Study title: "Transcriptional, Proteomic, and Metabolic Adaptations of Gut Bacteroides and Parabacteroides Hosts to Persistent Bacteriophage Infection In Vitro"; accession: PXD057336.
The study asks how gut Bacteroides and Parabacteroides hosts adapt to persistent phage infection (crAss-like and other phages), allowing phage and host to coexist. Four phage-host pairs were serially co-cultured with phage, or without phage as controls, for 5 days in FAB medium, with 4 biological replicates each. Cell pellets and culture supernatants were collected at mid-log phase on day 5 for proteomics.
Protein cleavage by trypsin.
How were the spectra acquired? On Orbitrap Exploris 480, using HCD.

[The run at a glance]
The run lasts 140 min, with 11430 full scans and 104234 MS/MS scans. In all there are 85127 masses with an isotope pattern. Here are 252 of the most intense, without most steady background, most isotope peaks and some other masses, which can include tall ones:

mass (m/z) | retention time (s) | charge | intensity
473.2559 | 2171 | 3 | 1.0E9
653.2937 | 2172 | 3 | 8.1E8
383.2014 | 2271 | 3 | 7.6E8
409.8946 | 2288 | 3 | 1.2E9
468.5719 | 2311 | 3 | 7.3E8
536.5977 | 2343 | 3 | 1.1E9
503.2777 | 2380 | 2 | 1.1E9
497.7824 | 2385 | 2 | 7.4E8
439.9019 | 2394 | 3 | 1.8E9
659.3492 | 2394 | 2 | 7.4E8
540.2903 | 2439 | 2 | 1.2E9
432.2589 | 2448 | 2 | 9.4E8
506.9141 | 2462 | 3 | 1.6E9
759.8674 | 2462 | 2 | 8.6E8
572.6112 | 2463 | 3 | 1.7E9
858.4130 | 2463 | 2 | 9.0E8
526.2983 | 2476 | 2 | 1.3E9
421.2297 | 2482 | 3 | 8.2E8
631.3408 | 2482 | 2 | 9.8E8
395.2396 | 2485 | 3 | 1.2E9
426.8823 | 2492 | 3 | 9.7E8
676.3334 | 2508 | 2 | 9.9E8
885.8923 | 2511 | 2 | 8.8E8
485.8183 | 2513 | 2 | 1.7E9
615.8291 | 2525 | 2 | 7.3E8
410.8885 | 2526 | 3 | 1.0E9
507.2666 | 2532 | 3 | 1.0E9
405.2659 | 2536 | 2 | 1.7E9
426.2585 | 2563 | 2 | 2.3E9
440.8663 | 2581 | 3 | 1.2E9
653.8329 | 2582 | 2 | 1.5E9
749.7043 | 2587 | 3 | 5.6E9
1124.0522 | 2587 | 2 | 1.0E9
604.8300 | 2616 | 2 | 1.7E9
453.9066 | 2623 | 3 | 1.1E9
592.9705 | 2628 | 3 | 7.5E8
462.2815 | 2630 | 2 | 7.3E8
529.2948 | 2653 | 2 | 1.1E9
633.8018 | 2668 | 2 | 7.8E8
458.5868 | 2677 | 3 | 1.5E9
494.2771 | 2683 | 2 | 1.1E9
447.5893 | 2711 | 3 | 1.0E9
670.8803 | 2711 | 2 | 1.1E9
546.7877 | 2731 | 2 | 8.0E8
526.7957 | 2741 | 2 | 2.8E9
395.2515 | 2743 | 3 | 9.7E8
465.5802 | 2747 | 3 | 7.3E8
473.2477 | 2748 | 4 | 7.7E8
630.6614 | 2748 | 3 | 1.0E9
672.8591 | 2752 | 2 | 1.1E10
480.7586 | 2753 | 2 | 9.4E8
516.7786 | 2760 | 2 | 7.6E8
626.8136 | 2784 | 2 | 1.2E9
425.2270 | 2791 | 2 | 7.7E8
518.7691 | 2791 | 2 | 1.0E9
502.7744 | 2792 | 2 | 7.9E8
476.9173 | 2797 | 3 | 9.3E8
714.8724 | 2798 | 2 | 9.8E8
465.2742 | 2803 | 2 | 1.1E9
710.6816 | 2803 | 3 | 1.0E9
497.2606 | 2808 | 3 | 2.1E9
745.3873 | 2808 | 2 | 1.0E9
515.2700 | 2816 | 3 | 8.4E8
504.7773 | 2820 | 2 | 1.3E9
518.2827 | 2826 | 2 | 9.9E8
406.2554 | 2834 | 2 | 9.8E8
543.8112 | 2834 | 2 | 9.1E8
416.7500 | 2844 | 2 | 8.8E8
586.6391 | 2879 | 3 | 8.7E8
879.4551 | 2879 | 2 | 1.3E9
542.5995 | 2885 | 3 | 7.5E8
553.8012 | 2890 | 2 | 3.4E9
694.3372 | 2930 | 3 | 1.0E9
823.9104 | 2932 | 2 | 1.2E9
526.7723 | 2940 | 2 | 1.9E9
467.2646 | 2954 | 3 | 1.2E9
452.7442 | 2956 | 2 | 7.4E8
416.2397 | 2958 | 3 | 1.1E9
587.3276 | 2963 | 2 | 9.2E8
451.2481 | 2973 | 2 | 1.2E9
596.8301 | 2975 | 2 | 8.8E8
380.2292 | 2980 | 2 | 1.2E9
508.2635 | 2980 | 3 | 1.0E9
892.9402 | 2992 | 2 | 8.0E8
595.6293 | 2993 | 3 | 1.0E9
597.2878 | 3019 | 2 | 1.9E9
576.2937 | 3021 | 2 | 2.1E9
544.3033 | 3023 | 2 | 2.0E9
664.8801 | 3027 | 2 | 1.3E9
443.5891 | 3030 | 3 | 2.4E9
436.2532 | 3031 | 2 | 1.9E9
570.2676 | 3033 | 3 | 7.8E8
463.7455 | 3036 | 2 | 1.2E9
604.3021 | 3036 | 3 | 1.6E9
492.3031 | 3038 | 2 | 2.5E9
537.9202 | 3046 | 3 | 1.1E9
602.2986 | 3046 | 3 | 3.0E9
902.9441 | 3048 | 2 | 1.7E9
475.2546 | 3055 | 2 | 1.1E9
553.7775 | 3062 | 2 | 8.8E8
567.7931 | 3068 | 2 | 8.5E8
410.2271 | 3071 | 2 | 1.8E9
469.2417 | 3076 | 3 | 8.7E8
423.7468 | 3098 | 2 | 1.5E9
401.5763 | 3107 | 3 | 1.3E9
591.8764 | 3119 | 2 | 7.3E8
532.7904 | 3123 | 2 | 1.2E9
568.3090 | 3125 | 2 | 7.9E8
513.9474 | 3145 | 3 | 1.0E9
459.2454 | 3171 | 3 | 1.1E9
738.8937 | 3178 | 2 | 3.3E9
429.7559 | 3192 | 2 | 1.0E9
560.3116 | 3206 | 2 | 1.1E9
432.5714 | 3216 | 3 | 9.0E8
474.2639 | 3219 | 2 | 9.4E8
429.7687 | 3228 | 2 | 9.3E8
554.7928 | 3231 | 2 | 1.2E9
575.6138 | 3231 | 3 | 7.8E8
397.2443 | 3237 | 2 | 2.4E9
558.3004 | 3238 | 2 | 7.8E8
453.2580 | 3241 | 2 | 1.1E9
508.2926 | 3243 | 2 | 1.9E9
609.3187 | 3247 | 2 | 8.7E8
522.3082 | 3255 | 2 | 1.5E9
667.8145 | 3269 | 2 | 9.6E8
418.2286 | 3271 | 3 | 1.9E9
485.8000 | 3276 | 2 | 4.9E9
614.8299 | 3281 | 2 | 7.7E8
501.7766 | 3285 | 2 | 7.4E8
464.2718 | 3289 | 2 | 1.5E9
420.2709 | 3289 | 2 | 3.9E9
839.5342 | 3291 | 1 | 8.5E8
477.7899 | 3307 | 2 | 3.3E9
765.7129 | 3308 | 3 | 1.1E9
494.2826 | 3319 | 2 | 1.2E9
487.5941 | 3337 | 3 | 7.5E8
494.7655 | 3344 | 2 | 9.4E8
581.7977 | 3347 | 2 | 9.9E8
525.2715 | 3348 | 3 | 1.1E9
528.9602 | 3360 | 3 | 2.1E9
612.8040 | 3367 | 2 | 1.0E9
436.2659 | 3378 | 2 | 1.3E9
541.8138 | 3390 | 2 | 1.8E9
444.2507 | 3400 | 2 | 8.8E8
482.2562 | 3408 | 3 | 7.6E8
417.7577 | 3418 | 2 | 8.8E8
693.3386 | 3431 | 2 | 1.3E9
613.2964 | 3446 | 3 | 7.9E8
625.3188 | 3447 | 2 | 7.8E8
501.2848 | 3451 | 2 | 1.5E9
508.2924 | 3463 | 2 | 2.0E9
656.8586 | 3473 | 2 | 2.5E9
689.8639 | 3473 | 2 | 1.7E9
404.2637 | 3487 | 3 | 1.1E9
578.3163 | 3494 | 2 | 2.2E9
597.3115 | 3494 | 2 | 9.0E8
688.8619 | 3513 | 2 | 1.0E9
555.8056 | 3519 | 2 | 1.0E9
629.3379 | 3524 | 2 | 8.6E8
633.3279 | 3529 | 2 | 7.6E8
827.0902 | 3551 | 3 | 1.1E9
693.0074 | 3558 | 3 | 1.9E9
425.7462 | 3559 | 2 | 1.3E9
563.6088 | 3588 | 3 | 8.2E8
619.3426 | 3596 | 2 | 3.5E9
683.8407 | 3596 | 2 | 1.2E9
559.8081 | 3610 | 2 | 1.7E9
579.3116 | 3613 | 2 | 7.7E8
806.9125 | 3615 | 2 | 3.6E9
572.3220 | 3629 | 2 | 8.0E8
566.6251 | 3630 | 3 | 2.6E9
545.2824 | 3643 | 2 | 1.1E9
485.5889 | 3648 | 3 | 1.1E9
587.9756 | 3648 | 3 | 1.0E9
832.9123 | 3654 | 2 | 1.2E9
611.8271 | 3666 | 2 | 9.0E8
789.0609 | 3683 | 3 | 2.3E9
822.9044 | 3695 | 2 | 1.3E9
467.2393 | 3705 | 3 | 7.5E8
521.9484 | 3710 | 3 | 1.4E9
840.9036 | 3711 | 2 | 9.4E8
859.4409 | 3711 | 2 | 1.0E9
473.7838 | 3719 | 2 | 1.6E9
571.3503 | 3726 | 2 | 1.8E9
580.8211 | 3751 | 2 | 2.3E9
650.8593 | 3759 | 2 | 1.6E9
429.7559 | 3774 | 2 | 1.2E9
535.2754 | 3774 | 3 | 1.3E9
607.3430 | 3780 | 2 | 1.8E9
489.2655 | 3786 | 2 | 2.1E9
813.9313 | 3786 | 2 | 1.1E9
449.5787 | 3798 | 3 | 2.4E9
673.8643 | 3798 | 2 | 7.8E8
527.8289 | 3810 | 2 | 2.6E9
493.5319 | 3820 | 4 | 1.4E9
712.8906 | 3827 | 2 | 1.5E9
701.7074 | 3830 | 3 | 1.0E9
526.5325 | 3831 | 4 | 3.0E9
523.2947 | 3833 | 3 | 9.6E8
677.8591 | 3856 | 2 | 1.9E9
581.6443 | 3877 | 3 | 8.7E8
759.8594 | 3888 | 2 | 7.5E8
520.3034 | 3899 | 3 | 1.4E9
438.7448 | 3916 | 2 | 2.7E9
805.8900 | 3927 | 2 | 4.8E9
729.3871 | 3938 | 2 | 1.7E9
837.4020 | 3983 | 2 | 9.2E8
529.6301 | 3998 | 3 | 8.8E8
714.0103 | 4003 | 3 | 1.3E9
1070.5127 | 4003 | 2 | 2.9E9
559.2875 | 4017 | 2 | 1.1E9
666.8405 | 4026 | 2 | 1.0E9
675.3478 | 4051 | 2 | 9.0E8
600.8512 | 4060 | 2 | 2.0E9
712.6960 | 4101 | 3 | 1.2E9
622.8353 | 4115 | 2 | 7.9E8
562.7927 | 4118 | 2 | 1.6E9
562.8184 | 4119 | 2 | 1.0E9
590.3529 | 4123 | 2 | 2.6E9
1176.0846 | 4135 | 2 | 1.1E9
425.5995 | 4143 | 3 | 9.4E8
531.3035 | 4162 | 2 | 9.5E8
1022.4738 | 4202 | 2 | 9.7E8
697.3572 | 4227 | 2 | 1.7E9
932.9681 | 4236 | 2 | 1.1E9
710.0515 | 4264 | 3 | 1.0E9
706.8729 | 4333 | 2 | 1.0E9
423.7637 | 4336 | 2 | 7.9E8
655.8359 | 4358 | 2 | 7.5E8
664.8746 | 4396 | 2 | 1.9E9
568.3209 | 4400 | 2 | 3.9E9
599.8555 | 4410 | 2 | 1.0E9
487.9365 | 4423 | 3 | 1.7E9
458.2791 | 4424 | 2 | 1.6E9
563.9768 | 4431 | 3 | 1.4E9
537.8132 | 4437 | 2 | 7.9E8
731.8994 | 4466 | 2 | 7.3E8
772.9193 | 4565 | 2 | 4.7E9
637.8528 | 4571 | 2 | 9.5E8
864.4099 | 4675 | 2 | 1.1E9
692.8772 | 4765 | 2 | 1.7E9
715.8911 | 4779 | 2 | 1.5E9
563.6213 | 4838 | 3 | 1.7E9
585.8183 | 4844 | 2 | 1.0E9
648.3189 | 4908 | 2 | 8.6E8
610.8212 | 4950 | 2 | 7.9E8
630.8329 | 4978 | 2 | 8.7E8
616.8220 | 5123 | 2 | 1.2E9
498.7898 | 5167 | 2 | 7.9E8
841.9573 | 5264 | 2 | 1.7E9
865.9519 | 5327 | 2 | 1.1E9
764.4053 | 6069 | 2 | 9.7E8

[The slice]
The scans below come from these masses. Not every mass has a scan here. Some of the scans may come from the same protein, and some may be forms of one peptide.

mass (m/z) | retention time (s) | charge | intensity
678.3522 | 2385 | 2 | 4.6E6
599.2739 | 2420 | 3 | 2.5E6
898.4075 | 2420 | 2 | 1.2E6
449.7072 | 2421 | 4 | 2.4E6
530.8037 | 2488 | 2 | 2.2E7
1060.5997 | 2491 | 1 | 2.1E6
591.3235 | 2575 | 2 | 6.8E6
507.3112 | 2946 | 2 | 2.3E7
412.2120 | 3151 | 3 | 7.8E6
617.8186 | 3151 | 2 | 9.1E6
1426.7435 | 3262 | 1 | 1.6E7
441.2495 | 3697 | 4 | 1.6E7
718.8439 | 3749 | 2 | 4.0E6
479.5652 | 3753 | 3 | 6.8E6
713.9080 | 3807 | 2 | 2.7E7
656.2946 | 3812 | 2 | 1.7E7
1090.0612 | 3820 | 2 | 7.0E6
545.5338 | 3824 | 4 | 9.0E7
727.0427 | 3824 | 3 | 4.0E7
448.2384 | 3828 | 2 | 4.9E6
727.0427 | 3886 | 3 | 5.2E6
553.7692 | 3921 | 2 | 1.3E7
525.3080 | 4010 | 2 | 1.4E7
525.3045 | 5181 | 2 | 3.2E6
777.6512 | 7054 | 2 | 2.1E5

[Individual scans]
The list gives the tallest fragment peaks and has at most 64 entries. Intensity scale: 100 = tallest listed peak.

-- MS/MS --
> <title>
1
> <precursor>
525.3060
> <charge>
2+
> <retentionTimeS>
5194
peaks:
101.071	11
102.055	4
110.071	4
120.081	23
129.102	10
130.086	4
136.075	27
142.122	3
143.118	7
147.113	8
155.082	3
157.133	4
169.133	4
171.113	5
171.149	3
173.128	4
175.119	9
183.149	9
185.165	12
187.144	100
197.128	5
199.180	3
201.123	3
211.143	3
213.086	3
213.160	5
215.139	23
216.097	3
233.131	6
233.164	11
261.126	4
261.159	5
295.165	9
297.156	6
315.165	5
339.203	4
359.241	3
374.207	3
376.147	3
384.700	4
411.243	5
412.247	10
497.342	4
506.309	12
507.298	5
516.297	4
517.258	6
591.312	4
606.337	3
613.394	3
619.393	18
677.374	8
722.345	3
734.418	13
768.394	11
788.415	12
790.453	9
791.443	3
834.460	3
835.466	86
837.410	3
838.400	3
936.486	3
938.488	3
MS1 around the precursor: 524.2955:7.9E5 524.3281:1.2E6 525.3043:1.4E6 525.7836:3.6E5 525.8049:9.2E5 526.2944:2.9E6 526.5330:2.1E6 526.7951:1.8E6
What each peak is:
175.119,y1
359.241,y3
506.309,y4
619.393,y5
734.418,y6
835.466,y7
215.139,b2
197.128,b2-H2O
187.144,a2
516.297,prec-H2O 2+
233.164,int(LF-CO)
261.159,int(LF)
120.081,imm F
Proposed peptides:
1. TITDLFLAR - 0.90

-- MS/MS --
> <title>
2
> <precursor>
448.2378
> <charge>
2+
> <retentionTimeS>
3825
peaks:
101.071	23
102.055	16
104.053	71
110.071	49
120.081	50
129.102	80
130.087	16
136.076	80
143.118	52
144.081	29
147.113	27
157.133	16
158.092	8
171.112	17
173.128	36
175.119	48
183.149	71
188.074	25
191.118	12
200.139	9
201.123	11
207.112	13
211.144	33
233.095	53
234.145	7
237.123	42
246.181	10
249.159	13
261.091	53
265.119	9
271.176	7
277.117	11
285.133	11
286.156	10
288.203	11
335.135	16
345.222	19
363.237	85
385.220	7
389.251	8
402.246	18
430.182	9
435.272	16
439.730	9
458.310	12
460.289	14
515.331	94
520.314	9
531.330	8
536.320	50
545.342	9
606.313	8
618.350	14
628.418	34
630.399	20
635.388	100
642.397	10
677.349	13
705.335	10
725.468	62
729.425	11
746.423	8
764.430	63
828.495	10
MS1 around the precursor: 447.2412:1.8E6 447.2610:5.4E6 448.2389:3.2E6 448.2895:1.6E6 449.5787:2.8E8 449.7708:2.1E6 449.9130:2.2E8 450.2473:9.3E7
What each peak is:
175.119,y1
288.203,y2
435.272,y3
536.320,y4
635.388,y5
764.430,y6
261.091,b2
158.092,y1-NH3
271.176,y2-NH3
746.423,y6-H2O
233.095,a2
439.730,prec-NH3 2+
102.055,imm E
104.053,imm M
120.081,imm F
Proposed peptides:
1. MEVTFIR - 0.99

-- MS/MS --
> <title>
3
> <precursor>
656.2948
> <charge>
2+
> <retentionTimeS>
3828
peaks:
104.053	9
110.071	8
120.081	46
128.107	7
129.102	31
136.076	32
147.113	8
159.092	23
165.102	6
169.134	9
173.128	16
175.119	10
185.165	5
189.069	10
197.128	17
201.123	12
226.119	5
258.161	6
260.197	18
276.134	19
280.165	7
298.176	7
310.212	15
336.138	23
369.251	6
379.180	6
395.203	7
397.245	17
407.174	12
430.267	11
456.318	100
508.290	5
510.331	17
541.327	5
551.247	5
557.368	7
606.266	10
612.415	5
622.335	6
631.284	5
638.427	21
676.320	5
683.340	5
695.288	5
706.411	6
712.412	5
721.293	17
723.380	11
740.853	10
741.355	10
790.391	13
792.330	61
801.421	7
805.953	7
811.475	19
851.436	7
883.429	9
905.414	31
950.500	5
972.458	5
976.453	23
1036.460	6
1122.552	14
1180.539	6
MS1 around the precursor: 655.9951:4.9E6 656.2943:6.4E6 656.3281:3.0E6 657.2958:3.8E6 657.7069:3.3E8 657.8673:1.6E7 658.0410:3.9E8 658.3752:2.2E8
What each peak is:
175.119,y1
606.266,y5
721.293,y6
792.330,y7
905.414,y8
976.453,y9
1180.539,y11
189.069,b2
336.138,b3
407.174,b4
379.180,a4
276.134,int(GFA)
104.053,imm M
120.081,imm F
Proposed peptides:
1. MGFAIADEC(+57.02)AAR - 0.99
Probably co-isolated: VTWVDDKGDVQTNLGYR, charge 3, m/z 655.99; its peaks: b2 201.123, y3 395.203, y4 508.290, y6 723.380, y7 851.436, y8 950.500, y10 1122.552

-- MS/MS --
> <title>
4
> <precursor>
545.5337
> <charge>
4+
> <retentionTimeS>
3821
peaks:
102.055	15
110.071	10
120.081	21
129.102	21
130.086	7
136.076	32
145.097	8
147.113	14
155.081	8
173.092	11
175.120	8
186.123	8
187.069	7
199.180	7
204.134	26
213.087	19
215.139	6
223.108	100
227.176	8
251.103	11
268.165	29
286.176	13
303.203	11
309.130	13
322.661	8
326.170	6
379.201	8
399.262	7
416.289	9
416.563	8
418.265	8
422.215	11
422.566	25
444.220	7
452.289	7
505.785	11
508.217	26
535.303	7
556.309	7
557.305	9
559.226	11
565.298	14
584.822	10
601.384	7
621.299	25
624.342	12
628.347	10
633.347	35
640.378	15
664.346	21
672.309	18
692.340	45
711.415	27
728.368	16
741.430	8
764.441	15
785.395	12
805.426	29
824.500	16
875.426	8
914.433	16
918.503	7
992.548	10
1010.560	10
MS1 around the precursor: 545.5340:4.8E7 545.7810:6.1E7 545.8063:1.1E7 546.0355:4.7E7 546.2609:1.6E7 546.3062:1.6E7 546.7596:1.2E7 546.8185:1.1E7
What each peak is:
147.113,y1
204.134,y2
303.203,y3
416.289,y4
640.378,y6
711.415,y7
824.500,y8
1010.560,y10
505.785,y10 2+
556.309,y11 2+
584.822,y12 2+
633.347,y13 2+
422.566,y13 3+
251.103,b2
559.226,b5
672.309,b6
785.395,b7
914.433,b8
129.102,y1-H2O
130.086,y1-NH3
186.123,y2-H2O
286.176,y3-NH3
399.262,y4-NH3
992.548,y10-H2O
624.342,y13-H2O 2+
223.108,a2
155.081,int(PG)
187.069,int(GE)
199.180,int(II-CO)
227.176,int(II)
309.130,int(GNH)
422.215,int(GNHI)
102.055,imm E
110.071,imm H
136.076,imm Y
Proposed peptides:
1. SYGNHIIEPGTGELASHLVGK - 0.99
Probably co-isolated: ATILALGEM(+15.99)R, charge 2, m/z 545.80; its peaks: b2 173.092, y1 175.120, y4 508.217, y5 621.299, y6 692.340, y7 805.426, y8 918.503

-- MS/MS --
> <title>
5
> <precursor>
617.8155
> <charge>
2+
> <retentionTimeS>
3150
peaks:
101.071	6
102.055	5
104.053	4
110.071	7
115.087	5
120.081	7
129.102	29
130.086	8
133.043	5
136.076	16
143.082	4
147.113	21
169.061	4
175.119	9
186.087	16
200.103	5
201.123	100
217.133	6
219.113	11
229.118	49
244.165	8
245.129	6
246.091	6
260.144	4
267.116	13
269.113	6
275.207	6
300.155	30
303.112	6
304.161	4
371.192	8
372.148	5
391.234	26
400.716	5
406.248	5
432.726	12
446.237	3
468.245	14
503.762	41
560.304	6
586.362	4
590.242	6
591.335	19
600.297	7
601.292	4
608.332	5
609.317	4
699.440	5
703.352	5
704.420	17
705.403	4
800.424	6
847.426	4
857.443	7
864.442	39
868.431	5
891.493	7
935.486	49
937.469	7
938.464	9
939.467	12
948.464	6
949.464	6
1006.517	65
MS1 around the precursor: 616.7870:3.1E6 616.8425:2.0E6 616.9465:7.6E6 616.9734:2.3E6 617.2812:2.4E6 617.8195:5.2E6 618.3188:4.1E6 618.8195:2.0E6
What each peak is:
147.113,y1
275.207,y2
406.248,y3
864.442,y7
432.726,y7 2+
935.486,y8
468.245,y8 2+
1006.517,y9
503.762,y9 2+
560.304,y10 2+
229.118,b2
300.155,b3
371.192,b4
129.102,y1-H2O
130.086,y1-NH3
201.123,a2
115.087,int(AA-CO)
143.082,int(AA)
186.087,int(GQ)
260.144,int(MK)
303.112,int(AAC(+57.02))
101.071,imm Q
104.053,imm M
133.043,imm C(cam)
Proposed peptides:
1. DIAAC(+57.02)LGQMKK - 0.99

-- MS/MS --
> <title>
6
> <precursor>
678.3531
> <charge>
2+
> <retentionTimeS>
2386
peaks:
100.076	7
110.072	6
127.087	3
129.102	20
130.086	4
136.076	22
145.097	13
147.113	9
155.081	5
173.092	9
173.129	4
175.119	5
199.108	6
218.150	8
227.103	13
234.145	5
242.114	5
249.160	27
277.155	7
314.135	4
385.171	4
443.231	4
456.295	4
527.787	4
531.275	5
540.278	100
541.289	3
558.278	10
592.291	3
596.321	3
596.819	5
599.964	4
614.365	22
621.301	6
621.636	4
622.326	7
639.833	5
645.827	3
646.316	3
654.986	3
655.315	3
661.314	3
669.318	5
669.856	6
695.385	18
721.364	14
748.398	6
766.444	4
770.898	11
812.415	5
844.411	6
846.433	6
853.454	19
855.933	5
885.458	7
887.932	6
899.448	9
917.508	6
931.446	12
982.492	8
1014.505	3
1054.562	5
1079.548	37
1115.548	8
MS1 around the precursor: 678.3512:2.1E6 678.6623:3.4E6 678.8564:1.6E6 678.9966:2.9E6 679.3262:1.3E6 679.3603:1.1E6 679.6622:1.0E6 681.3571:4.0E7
What each peak is:
147.113,y1
234.145,y2
695.385,y7
853.454,y9
982.492,y10
1079.548,y11
540.278,y11 2+
596.819,y12 2+
277.155,b2
661.314,b6
129.102,y1-H2O
130.086,y1-NH3
531.275,y11-H2O 2+
249.160,a2
199.108,int(PE-CO)
227.103,int(PE)
314.135,int(PES)
385.171,int(PESA)
110.072,imm H
136.076,imm Y
Proposed peptides:
1. YLPESAPHGAVSK - 0.99
Probably co-isolated: IKTEHYEPAIR, charge 2, m/z 678.87; its peaks: y1 175.119, y4 456.295, y6 748.398, y7 885.458, y8 1014.505, y9 1115.548

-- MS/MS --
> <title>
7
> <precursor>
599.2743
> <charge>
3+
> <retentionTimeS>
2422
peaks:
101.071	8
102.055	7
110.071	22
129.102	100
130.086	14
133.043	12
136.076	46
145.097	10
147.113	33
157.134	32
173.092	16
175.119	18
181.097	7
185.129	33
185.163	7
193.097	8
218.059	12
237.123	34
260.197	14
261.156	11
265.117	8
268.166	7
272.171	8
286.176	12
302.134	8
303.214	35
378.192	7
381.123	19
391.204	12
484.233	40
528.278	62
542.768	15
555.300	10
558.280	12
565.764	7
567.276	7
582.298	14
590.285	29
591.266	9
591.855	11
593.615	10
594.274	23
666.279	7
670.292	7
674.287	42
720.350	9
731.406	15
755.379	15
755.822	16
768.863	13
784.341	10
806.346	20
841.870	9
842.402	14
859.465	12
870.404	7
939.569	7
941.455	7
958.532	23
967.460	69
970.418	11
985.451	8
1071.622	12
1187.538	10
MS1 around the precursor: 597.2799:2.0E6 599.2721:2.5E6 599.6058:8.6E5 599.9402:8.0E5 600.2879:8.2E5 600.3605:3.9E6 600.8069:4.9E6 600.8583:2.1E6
What each peak is:
175.119,y1
303.214,y2
555.300,y4
755.379,y6
378.192,y6 2+
870.404,y7
967.460,y8
484.233,y8 2+
565.764,y9 2+
1187.538,y10
594.274,y10 2+
674.287,y11 2+
755.822,y12 2+
806.346,y13 2+
841.870,y14 2+
185.129,b2
286.176,b3
268.166,b3-H2O
157.134,a2
145.097,int(AT-CO)
173.092,int(AT)
218.059,int(C(+57.02)G)
237.123,int(TY-CO)
265.117,int(TY)
381.123,int(YC(+57.02)G)
102.055,imm E
110.071,imm H
133.043,imm C(cam)
136.076,imm Y
Proposed peptides:
1. LATYC(+57.02)GYPDAEHDKR - 0.99

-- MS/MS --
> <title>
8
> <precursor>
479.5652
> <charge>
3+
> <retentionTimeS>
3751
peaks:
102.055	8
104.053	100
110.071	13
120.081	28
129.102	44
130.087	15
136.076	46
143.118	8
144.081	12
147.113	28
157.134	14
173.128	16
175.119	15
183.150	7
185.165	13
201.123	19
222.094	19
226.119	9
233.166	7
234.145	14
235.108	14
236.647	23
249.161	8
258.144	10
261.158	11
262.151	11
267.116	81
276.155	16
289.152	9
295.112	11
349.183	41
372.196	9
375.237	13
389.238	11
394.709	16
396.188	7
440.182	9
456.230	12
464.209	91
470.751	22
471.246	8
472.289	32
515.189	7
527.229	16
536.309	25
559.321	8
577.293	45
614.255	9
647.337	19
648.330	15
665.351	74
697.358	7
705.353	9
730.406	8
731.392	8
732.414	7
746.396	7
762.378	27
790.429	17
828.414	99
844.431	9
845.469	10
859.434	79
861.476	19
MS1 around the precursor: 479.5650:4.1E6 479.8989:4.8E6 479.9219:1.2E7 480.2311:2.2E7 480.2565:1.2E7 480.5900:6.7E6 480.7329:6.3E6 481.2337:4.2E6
What each peak is:
175.119,y1
262.151,y2
375.237,y3
472.289,y4
236.647,y4 2+
559.321,y5
515.189,b4
614.255,b5
235.108,a2
110.071,imm H
120.081,imm F
136.076,imm Y
Proposed peptides:
1. DFDHVYTSPLSR - 0.99
Probably co-isolated: MYEFLEK, charge 2, m/z 480.23; its peaks: y1 147.113, y2 276.155, b2 295.112, y3 389.238, y4 536.309, y5 665.351, y6 828.414

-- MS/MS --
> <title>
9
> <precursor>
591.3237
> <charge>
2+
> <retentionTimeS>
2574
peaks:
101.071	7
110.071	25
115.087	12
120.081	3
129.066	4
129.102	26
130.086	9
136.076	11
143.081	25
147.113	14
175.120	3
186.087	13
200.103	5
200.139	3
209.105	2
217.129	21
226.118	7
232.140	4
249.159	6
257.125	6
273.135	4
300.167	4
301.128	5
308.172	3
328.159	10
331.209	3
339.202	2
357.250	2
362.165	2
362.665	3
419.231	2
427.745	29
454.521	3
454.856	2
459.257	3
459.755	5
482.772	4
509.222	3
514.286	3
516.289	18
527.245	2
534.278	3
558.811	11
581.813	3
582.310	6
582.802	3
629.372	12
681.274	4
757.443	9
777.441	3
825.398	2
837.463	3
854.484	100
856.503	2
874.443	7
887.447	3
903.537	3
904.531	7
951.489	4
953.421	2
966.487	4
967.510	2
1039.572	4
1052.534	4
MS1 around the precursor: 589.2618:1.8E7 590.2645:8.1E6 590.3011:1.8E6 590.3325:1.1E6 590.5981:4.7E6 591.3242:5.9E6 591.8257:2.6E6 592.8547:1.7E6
What each peak is:
175.120,y1
232.140,y2
331.209,y3
516.289,y5
629.372,y6
854.484,y8
427.745,y8 2+
1039.572,y10
143.081,b2
200.103,b3
328.159,b4
837.463,y8-NH3
419.231,y8-NH3 2+
115.087,a2
300.167,a4
129.066,int(AG)
186.087,int(GQ)
226.118,int(QP)
257.125,int(AGQ)
339.202,int(PQI)
101.071,imm Q
Proposed peptides:
1. AAGQPQIGQVGR - 0.99

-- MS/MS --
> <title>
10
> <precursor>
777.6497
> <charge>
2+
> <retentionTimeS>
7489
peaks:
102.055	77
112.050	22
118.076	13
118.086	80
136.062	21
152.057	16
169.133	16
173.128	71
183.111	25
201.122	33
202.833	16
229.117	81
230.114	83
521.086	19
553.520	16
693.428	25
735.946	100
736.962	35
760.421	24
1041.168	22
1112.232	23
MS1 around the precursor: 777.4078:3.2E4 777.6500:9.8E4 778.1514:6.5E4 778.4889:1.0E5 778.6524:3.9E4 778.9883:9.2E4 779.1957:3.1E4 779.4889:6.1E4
What each peak is: nothing assigned
Proposed peptides: not identified

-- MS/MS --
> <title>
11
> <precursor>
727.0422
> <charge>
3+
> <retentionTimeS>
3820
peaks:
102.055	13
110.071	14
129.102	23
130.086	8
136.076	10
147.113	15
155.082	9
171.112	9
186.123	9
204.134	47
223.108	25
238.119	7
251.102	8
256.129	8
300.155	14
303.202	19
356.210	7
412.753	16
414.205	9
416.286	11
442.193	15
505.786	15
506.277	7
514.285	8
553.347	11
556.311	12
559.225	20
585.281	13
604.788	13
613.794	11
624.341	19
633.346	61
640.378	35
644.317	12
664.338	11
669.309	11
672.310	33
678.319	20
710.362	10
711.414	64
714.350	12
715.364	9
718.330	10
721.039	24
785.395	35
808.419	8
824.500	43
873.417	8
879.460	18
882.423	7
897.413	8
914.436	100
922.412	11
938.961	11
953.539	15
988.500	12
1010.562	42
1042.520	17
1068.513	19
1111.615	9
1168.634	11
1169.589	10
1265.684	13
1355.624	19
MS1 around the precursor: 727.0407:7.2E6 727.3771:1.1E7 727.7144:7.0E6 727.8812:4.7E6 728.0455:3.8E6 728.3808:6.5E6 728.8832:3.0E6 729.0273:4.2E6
The same neutral mass as scan 4, in a different charge state and at about the same time. The peaks in common include that scan's y4, y6, y7, y8, y10, y10 2+, y11 2+ and y13 2+.
What each peak is:
147.113,y1
204.134,y2
303.202,y3
416.286,y4
553.347,y5
640.378,y6
711.414,y7
356.210,y7 2+
824.500,y8
412.753,y8 2+
953.539,y9
1010.562,y10
505.786,y10 2+
1111.615,y11
556.311,y11 2+
1168.634,y12
1265.684,y13
633.346,y13 2+
251.102,b2
559.225,b5
672.310,b6
785.395,b7
914.436,b8
1068.513,b10
585.281,b11 2+
613.794,b12 2+
1355.624,b13
678.319,b13 2+
882.423,b17 2+
938.961,b18 2+
988.500,b19 2+
129.102,y1-H2O
130.086,y1-NH3
186.123,y2-H2O
624.341,y13-H2O 2+
897.413,b8-NH3
604.788,b12-H2O 2+
669.309,b13-H2O 2+
873.417,b17-H2O 2+
223.108,a2
644.317,a6
721.039,prec-H2O 3+
155.082,int(PG)
238.119,int(PGT-H2O)
256.129,int(PGT)
442.193,int(PGTGE)
102.055,imm E
110.071,imm H
136.076,imm Y
Proposed peptides:
1. SYGNHIIEPGTGELASHLVGK - 0.99
Probably co-isolated: VAELYAAFEKDAK, charge 2, m/z 727.88; its peaks: b2 171.112, b3 300.155, y7 808.419, y8 879.460, y9 1042.520

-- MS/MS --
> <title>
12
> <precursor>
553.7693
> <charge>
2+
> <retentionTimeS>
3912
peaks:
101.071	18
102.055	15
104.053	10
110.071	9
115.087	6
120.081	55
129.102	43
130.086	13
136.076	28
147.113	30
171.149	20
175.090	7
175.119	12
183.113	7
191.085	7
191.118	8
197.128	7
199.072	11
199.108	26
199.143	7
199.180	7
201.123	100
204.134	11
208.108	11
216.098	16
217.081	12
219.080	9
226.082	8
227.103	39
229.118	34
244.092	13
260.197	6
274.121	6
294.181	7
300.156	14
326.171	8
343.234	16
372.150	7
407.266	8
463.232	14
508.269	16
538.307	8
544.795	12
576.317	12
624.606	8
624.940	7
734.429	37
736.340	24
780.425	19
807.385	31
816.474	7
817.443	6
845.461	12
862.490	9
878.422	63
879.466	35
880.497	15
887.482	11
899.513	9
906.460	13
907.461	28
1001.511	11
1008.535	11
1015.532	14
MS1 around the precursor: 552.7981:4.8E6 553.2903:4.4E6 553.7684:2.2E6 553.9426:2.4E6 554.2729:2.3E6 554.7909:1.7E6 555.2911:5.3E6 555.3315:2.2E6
Compared with scan 5, this peptide measures about 128.09 Da lighter. Recurring here: scan 5's b2, b3 and y1. Moved by the same mass: scan 5's y8 to 807.385 (y7 here), y9 to 878.422 (y8 here).
What each peak is:
147.113,y1
463.232,y4
576.317,y5
807.385,y7
878.422,y8
229.118,b2
300.156,b3
129.102,y1-H2O
130.086,y1-NH3
201.123,a2
101.071,imm Q
104.053,imm M
Proposed peptides:
1. DIAAC(+57.02)LGQMK - 0.99

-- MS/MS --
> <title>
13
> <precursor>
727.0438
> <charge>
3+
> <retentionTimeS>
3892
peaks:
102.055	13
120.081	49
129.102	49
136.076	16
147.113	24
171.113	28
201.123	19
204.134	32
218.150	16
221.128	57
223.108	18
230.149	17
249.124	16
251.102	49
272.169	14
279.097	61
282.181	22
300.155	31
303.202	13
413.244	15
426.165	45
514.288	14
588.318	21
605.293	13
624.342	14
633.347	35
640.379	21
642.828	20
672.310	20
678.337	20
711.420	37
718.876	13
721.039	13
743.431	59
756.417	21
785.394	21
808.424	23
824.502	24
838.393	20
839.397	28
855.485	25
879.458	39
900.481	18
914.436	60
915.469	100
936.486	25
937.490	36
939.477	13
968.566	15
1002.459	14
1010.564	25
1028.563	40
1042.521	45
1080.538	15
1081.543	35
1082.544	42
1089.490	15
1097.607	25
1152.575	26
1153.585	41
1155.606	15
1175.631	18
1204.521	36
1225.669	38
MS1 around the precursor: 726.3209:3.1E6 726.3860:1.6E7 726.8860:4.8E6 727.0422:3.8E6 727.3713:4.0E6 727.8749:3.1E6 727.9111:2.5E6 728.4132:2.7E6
Same neutral mass as scan 4, in a different charge state. Shared peaks include scan 4's y1, y2, y3, y6, y7, y8, y10 and y13 2+.
What each peak is:
147.113,y1
204.134,y2
303.202,y3
640.379,y6
711.420,y7
824.502,y8
1010.564,y10
633.347,y13 2+
251.102,b2
672.310,b6
785.394,b7
914.436,b8
129.102,y1-H2O
624.342,y13-H2O 2+
223.108,a2
721.039,prec-H2O 3+
102.055,imm E
136.076,imm Y
Proposed peptides:
1. SYGNHIIEPGTGELASHLVGK - 0.99
Probably co-isolated: VAELYAAFEKDAK, charge 2, m/z 727.88; its peaks: b2 171.113, y2 218.150, b3 300.155, y7 808.424, y8 879.458, y9 1042.521, y10 1155.606

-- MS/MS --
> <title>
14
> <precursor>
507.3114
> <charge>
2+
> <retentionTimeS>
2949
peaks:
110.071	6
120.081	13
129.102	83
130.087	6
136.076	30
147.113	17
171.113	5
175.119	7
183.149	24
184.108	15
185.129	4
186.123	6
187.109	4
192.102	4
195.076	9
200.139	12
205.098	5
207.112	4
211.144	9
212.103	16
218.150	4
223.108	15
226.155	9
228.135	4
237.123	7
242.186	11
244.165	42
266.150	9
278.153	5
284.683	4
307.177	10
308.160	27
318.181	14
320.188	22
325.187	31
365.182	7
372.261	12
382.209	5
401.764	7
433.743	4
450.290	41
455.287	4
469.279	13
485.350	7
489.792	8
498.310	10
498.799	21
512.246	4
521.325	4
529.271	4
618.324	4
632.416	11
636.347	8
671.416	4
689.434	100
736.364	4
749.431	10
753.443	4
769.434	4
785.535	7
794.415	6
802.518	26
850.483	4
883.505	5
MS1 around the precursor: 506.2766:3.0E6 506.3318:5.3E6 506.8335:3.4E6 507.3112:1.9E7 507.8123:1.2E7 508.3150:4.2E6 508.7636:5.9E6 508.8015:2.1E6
What each peak is:
147.113,y1
244.165,y2
372.261,y3
485.350,y4
632.416,y5
689.434,y6
802.518,y7
401.764,y7 2+
450.290,y8 2+
212.103,b2
325.187,b3
382.209,b4
529.271,b5
129.102,y1-H2O
130.087,y1-NH3
226.155,y2-H2O
195.076,b2-NH3
307.177,b3-H2O
308.160,b3-NH3
365.182,b4-NH3
512.246,b5-NH3
850.483,b8-NH3
184.108,a2
498.310,prec-H2O 2+
498.799,prec-NH3 2+
171.113,int(IG)
183.149,int(PI-CO)
205.098,int(GF)
211.144,int(PI)
242.186,int(IK)
318.181,int(IGF)
120.081,imm F
Proposed peptides:
1. NPIGFIKPK - 0.99

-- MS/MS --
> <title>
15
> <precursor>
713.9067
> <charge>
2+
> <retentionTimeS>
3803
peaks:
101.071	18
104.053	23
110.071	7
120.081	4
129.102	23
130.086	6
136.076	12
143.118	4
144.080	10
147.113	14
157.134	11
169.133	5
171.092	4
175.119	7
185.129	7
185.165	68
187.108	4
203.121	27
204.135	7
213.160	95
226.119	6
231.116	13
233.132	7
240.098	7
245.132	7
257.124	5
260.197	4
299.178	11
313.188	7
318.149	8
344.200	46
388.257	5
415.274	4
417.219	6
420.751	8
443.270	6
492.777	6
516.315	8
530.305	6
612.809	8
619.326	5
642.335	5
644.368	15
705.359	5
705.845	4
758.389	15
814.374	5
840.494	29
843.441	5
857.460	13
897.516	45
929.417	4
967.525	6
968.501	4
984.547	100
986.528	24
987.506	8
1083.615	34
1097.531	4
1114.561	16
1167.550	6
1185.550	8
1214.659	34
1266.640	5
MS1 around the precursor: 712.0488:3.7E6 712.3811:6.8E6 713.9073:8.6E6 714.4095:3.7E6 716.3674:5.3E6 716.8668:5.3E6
What each peak is:
147.113,y1
260.197,y2
388.257,y3
516.315,y4
644.368,y5
840.494,y7
420.751,y7 2+
897.516,y8
984.547,y9
492.777,y9 2+
1083.615,y10
1214.659,y11
213.160,b2
344.200,b3
443.270,b4
530.305,b5
129.102,y1-H2O
130.086,y1-NH3
967.525,y9-NH3
185.165,a2
415.274,a4
187.108,int(VS)
203.121,int(MV-CO)
231.116,int(MV)
245.132,int(IM)
257.124,int(QQ)
318.149,int(MVS)
101.071,imm Q
104.053,imm M
Proposed peptides:
1. VIMVSGPVQQQLK - 0.99

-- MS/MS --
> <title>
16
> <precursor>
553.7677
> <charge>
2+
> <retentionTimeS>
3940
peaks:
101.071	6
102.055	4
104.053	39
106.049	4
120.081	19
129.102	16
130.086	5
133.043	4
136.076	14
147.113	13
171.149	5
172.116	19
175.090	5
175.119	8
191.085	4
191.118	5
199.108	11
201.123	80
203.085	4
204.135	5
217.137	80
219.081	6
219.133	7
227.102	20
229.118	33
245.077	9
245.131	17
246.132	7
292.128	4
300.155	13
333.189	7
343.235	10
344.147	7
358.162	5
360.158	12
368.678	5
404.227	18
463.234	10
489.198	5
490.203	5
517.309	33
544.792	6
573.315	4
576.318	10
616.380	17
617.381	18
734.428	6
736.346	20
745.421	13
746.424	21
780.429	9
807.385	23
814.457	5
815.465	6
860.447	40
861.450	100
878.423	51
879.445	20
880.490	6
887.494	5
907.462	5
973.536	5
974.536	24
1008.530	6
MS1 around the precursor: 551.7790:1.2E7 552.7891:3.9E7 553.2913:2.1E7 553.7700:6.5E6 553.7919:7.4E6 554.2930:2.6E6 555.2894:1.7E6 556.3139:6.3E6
The same precursor as scan 12 and at about the same time. The peaks in common include scan 12's b2, b3, y1, y4, y5, y7 and y8.
What each peak is:
147.113,y1
463.234,y4
576.318,y5
736.346,y6
368.678,y6 2+
807.385,y7
878.423,y8
229.118,b2
300.155,b3
129.102,y1-H2O
130.086,y1-NH3
201.123,a2
101.071,imm Q
104.053,imm M
133.043,imm C(cam)
Proposed peptides:
1. DIAAC(+57.02)LGQMK - 0.99
Probably co-isolated: MLDEVLAASR, charge 2, m/z 552.79; its peaks: y1 175.119, b2 245.131, y3 333.189, b3 360.158, y4 404.227, b4 489.198, y5 517.309, y6 616.380, y7 745.421, y8 860.447, y9 973.536

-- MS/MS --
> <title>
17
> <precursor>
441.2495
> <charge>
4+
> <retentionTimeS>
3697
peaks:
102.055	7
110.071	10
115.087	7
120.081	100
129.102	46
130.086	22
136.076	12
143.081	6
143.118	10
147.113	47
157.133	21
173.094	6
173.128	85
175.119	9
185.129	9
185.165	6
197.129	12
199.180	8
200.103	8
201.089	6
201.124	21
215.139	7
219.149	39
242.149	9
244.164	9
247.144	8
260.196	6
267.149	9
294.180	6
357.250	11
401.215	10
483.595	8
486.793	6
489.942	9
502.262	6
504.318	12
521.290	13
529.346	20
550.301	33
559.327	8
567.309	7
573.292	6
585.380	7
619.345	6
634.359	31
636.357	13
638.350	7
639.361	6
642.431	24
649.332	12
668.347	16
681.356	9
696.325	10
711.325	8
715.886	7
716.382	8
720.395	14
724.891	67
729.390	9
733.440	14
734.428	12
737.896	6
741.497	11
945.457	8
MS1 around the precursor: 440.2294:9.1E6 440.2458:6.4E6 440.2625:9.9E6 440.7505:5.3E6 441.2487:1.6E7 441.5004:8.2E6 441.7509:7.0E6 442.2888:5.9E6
What each peak is:
147.113,y1
260.196,y2
357.250,y3
504.318,y4
619.345,y5
720.395,y6
668.347,y11 2+
724.891,y12 2+
483.595,y12 3+
521.290,y13 3+
550.301,y14 3+
201.124,b2
129.102,y1-H2O
130.086,y1-NH3
715.886,y12-H2O 2+
716.382,y12-NH3 2+
173.128,a2
102.055,imm E
120.081,imm F
Proposed peptides:
1. ISIIDRESKTDFPLK - 0.99

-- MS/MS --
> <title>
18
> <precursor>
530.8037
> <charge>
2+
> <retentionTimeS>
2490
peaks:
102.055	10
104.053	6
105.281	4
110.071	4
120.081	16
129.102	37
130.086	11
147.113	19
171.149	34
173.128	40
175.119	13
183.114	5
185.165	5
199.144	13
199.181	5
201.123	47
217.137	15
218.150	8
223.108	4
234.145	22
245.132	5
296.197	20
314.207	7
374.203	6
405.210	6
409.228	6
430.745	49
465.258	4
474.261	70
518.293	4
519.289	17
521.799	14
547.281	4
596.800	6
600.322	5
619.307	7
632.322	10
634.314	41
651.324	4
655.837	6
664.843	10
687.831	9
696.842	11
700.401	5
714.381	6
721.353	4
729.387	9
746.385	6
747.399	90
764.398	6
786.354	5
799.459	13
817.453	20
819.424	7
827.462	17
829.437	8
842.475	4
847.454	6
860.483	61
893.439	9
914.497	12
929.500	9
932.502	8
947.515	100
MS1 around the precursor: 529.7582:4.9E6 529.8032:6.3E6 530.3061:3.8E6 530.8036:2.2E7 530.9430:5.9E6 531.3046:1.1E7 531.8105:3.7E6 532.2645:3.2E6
Compared with scan 17, this peptide measures about 701.38 Da lighter. The peaks in common include that scan's b2 and y1. Shifted by that mass, divided by the ion's charge: scan 17's y12 2+ to 374.203 (y6 2+ here).
What each peak is:
147.113,y1
234.145,y2
519.289,y4
634.314,y5
747.399,y6
374.203,y6 2+
860.483,y7
430.745,y7 2+
947.515,y8
474.261,y8 2+
201.123,b2
314.207,b3
827.462,b7
914.497,b8
129.102,y1-H2O
130.086,y1-NH3
729.387,y6-H2O
842.475,y7-H2O
929.500,y8-H2O
465.258,y8-H2O 2+
183.114,b2-H2O
296.197,b3-H2O
173.128,a2
521.799,prec-H2O 2+
102.055,imm E
Proposed peptides:
1. ISIIDRESK - 0.99
Probably co-isolated: VVEAGNKEVM(+15.99)ITER, charge 3, m/z 530.94; its peaks: y1 175.119, b2 199.144, y3 405.210, y4 518.293, y6 764.398, y7 893.439

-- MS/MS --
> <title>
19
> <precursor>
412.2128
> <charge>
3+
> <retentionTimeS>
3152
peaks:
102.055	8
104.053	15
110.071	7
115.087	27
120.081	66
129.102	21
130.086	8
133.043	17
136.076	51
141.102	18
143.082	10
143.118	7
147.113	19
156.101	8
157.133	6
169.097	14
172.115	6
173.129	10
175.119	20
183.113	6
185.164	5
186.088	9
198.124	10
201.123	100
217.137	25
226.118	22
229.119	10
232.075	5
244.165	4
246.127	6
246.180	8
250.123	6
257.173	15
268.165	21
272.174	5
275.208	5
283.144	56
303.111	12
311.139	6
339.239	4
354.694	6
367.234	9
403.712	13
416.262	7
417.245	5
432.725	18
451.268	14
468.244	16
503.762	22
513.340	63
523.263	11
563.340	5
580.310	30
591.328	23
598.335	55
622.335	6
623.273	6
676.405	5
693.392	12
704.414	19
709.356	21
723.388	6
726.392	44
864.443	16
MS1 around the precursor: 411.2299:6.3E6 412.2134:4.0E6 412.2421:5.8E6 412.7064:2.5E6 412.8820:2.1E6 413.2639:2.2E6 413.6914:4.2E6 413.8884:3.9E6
The same neutral mass as scan 5, at another charge and at about the same time. Recurring here: scan 5's b2, y1, y2, y7, y7 2+, y8 2+ and y9 2+.
What each peak is:
147.113,y1
275.208,y2
591.328,y5
704.414,y6
864.443,y7
432.725,y7 2+
468.244,y8 2+
503.762,y9 2+
229.119,b2
129.102,y1-H2O
130.086,y1-NH3
201.123,a2
303.111,int(AAC(+57.02))
104.053,imm M
133.043,imm C(cam)
Proposed peptides:
1. DIAAC(+57.02)LGQMKK - 0.99

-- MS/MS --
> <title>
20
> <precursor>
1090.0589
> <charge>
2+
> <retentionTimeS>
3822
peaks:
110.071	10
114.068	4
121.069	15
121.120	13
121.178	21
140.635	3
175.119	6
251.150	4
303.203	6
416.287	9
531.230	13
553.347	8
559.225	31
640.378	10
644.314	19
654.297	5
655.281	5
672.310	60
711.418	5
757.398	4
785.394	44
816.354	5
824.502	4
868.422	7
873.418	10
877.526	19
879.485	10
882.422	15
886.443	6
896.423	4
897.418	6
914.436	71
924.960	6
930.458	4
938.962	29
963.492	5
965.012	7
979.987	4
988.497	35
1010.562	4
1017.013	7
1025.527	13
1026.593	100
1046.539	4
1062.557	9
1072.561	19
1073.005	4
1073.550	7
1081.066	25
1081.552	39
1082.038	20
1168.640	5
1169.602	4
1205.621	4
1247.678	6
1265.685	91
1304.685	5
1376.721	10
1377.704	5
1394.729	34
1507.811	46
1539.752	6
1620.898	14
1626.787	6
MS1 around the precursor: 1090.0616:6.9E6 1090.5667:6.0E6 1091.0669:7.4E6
Same neutral mass as scan 11, in a different charge state and at about the same time. Recurring here: that scan's y4, y5, y6, y7, y8, y10, y12 and y13.
What each peak is:
303.203,y3
416.287,y4
553.347,y5
640.378,y6
711.418,y7
824.502,y8
1010.562,y10
1168.640,y12
1265.685,y13
1394.729,y14
1507.811,y15
1620.898,y16
879.485,y17 2+
965.012,y19 2+
1046.539,y20 2+
559.225,b5
672.310,b6
785.394,b7
914.436,b8
1539.752,b15
1626.787,b16
882.422,b17 2+
938.962,b18 2+
988.497,b19 2+
1017.013,b20 2+
1247.678,y13-H2O
1376.721,y14-H2O
1377.704,y14-NH3
654.297,b6-H2O
655.281,b6-NH3
896.423,b8-H2O
897.418,b8-NH3
873.418,b17-H2O 2+
930.458,b18-NH3 2+
979.987,b19-NH3 2+
531.230,a5
644.314,a6
757.398,a7
886.443,a8
1081.066,prec-H2O 2+
1081.552,prec-NH3 2+
251.150,int(HI)
110.071,imm H
Proposed peptides:
1. SYGNHIIEPGTGELASHLVGK - 0.99

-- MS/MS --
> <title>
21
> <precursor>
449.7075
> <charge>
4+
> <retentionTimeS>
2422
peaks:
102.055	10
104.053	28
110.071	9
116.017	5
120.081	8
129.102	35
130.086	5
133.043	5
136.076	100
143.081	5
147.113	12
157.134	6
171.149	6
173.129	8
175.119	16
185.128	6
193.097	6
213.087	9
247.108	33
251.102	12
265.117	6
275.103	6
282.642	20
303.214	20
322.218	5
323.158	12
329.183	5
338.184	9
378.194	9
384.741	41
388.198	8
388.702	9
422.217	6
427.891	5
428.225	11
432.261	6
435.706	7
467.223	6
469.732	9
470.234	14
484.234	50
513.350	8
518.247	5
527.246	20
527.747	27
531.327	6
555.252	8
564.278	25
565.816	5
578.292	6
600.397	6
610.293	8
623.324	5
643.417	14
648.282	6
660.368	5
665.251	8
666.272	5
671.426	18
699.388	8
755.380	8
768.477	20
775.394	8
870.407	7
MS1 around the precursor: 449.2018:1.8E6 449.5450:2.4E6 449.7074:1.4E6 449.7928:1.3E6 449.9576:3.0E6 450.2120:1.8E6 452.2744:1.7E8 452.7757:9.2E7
The same neutral mass as scan 7, in a different charge state and at about the same time. The peaks in common include scan 7's b2, y1, y2, y6, y6 2+, y7 and y8 2+.
What each peak is:
175.119,y1
303.214,y2
755.380,y6
378.194,y6 2+
870.407,y7
435.706,y7 2+
484.234,y8 2+
323.158,y8 3+
185.128,b2
648.282,b6-H2O
157.134,a2
665.251,int(PDAEHD)
102.055,imm E
110.071,imm H
133.043,imm C(cam)
136.076,imm Y
Proposed peptides:
1. LATYC(+57.02)GYPDAEHDKR - 0.90

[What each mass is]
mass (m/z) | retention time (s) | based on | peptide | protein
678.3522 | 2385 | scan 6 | YLPESAPHGAVSK | SusD family protein (A0A6N2SYA8)
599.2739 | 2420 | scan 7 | LATYC(+57.02)GYPDAEHDKR | pspA
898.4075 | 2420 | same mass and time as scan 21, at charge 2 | LATYC(+57.02)GYPDAEHDKR | pspA
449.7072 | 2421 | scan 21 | LATYC(+57.02)GYPDAEHDKR | pspA
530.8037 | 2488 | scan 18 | ISIIDRESK | coaBC
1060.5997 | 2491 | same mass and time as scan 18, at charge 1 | ISIIDRESK | coaBC
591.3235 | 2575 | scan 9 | AAGQPQIGQVGR | SusD family protein (A0A6N2SYA8)
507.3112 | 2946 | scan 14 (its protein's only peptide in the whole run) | NPIGFIKPK | KilA-N DNA-binding domain-containing protein (A0A139KNT7) (rests on one peptide)
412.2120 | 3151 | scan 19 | DIAAC(+57.02)LGQMKK | coaBC
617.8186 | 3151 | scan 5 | DIAAC(+57.02)LGQMKK | coaBC
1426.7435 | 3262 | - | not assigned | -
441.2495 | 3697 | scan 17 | ISIIDRESKTDFPLK | coaBC
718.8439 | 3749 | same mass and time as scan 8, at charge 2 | DFDHVYTSPLSR | pspA
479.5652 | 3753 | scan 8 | DFDHVYTSPLSR | pspA
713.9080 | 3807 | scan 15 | VIMVSGPVQQQLK | coaBC
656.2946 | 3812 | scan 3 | MGFAIADEC(+57.02)AAR | coaBC
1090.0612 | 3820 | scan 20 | SYGNHIIEPGTGELASHLVGK | coaBC
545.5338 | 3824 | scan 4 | SYGNHIIEPGTGELASHLVGK | coaBC
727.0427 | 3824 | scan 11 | SYGNHIIEPGTGELASHLVGK | coaBC
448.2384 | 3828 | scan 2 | MEVTFIR | pspA
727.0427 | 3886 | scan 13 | SYGNHIIEPGTGELASHLVGK | coaBC
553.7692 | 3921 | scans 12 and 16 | DIAAC(+57.02)LGQMK | coaBC
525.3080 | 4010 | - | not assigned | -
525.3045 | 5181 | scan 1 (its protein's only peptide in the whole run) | TITDLFLAR | Fic family protein (A0A412YL68) (rests on one peptide)
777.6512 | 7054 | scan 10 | not assigned | -

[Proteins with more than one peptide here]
- Scans 2, 7, 8 and 21: 3 peptides of Alpha-ribazole phosphatase (pspA, A0A6N2UF75, Bacteroides intestinalis). These scans cover residues 1-7, 50-61 and 65-79 of its 180 residues.
- Scans 3, 4, 5, 11, 12, 13, 15, 16, 17, 18, 19 and 20: 7 peptides of Coenzyme A biosynthesis bifunctional protein CoaBC (coaBC, A0A6N2VYR2, Bacteroides intestinalis). These scans cover residues 145-165, 219-230, 234-246, 310-320 and 370-384 of its 404 residues.
- Scans 6 and 9: 2 peptides of SusD family protein (BILFYP9_01254, A0A6N2SYA8, Bacteroides intestinalis). These scans cover residues 202-214 and 330-341 of its 590 residues.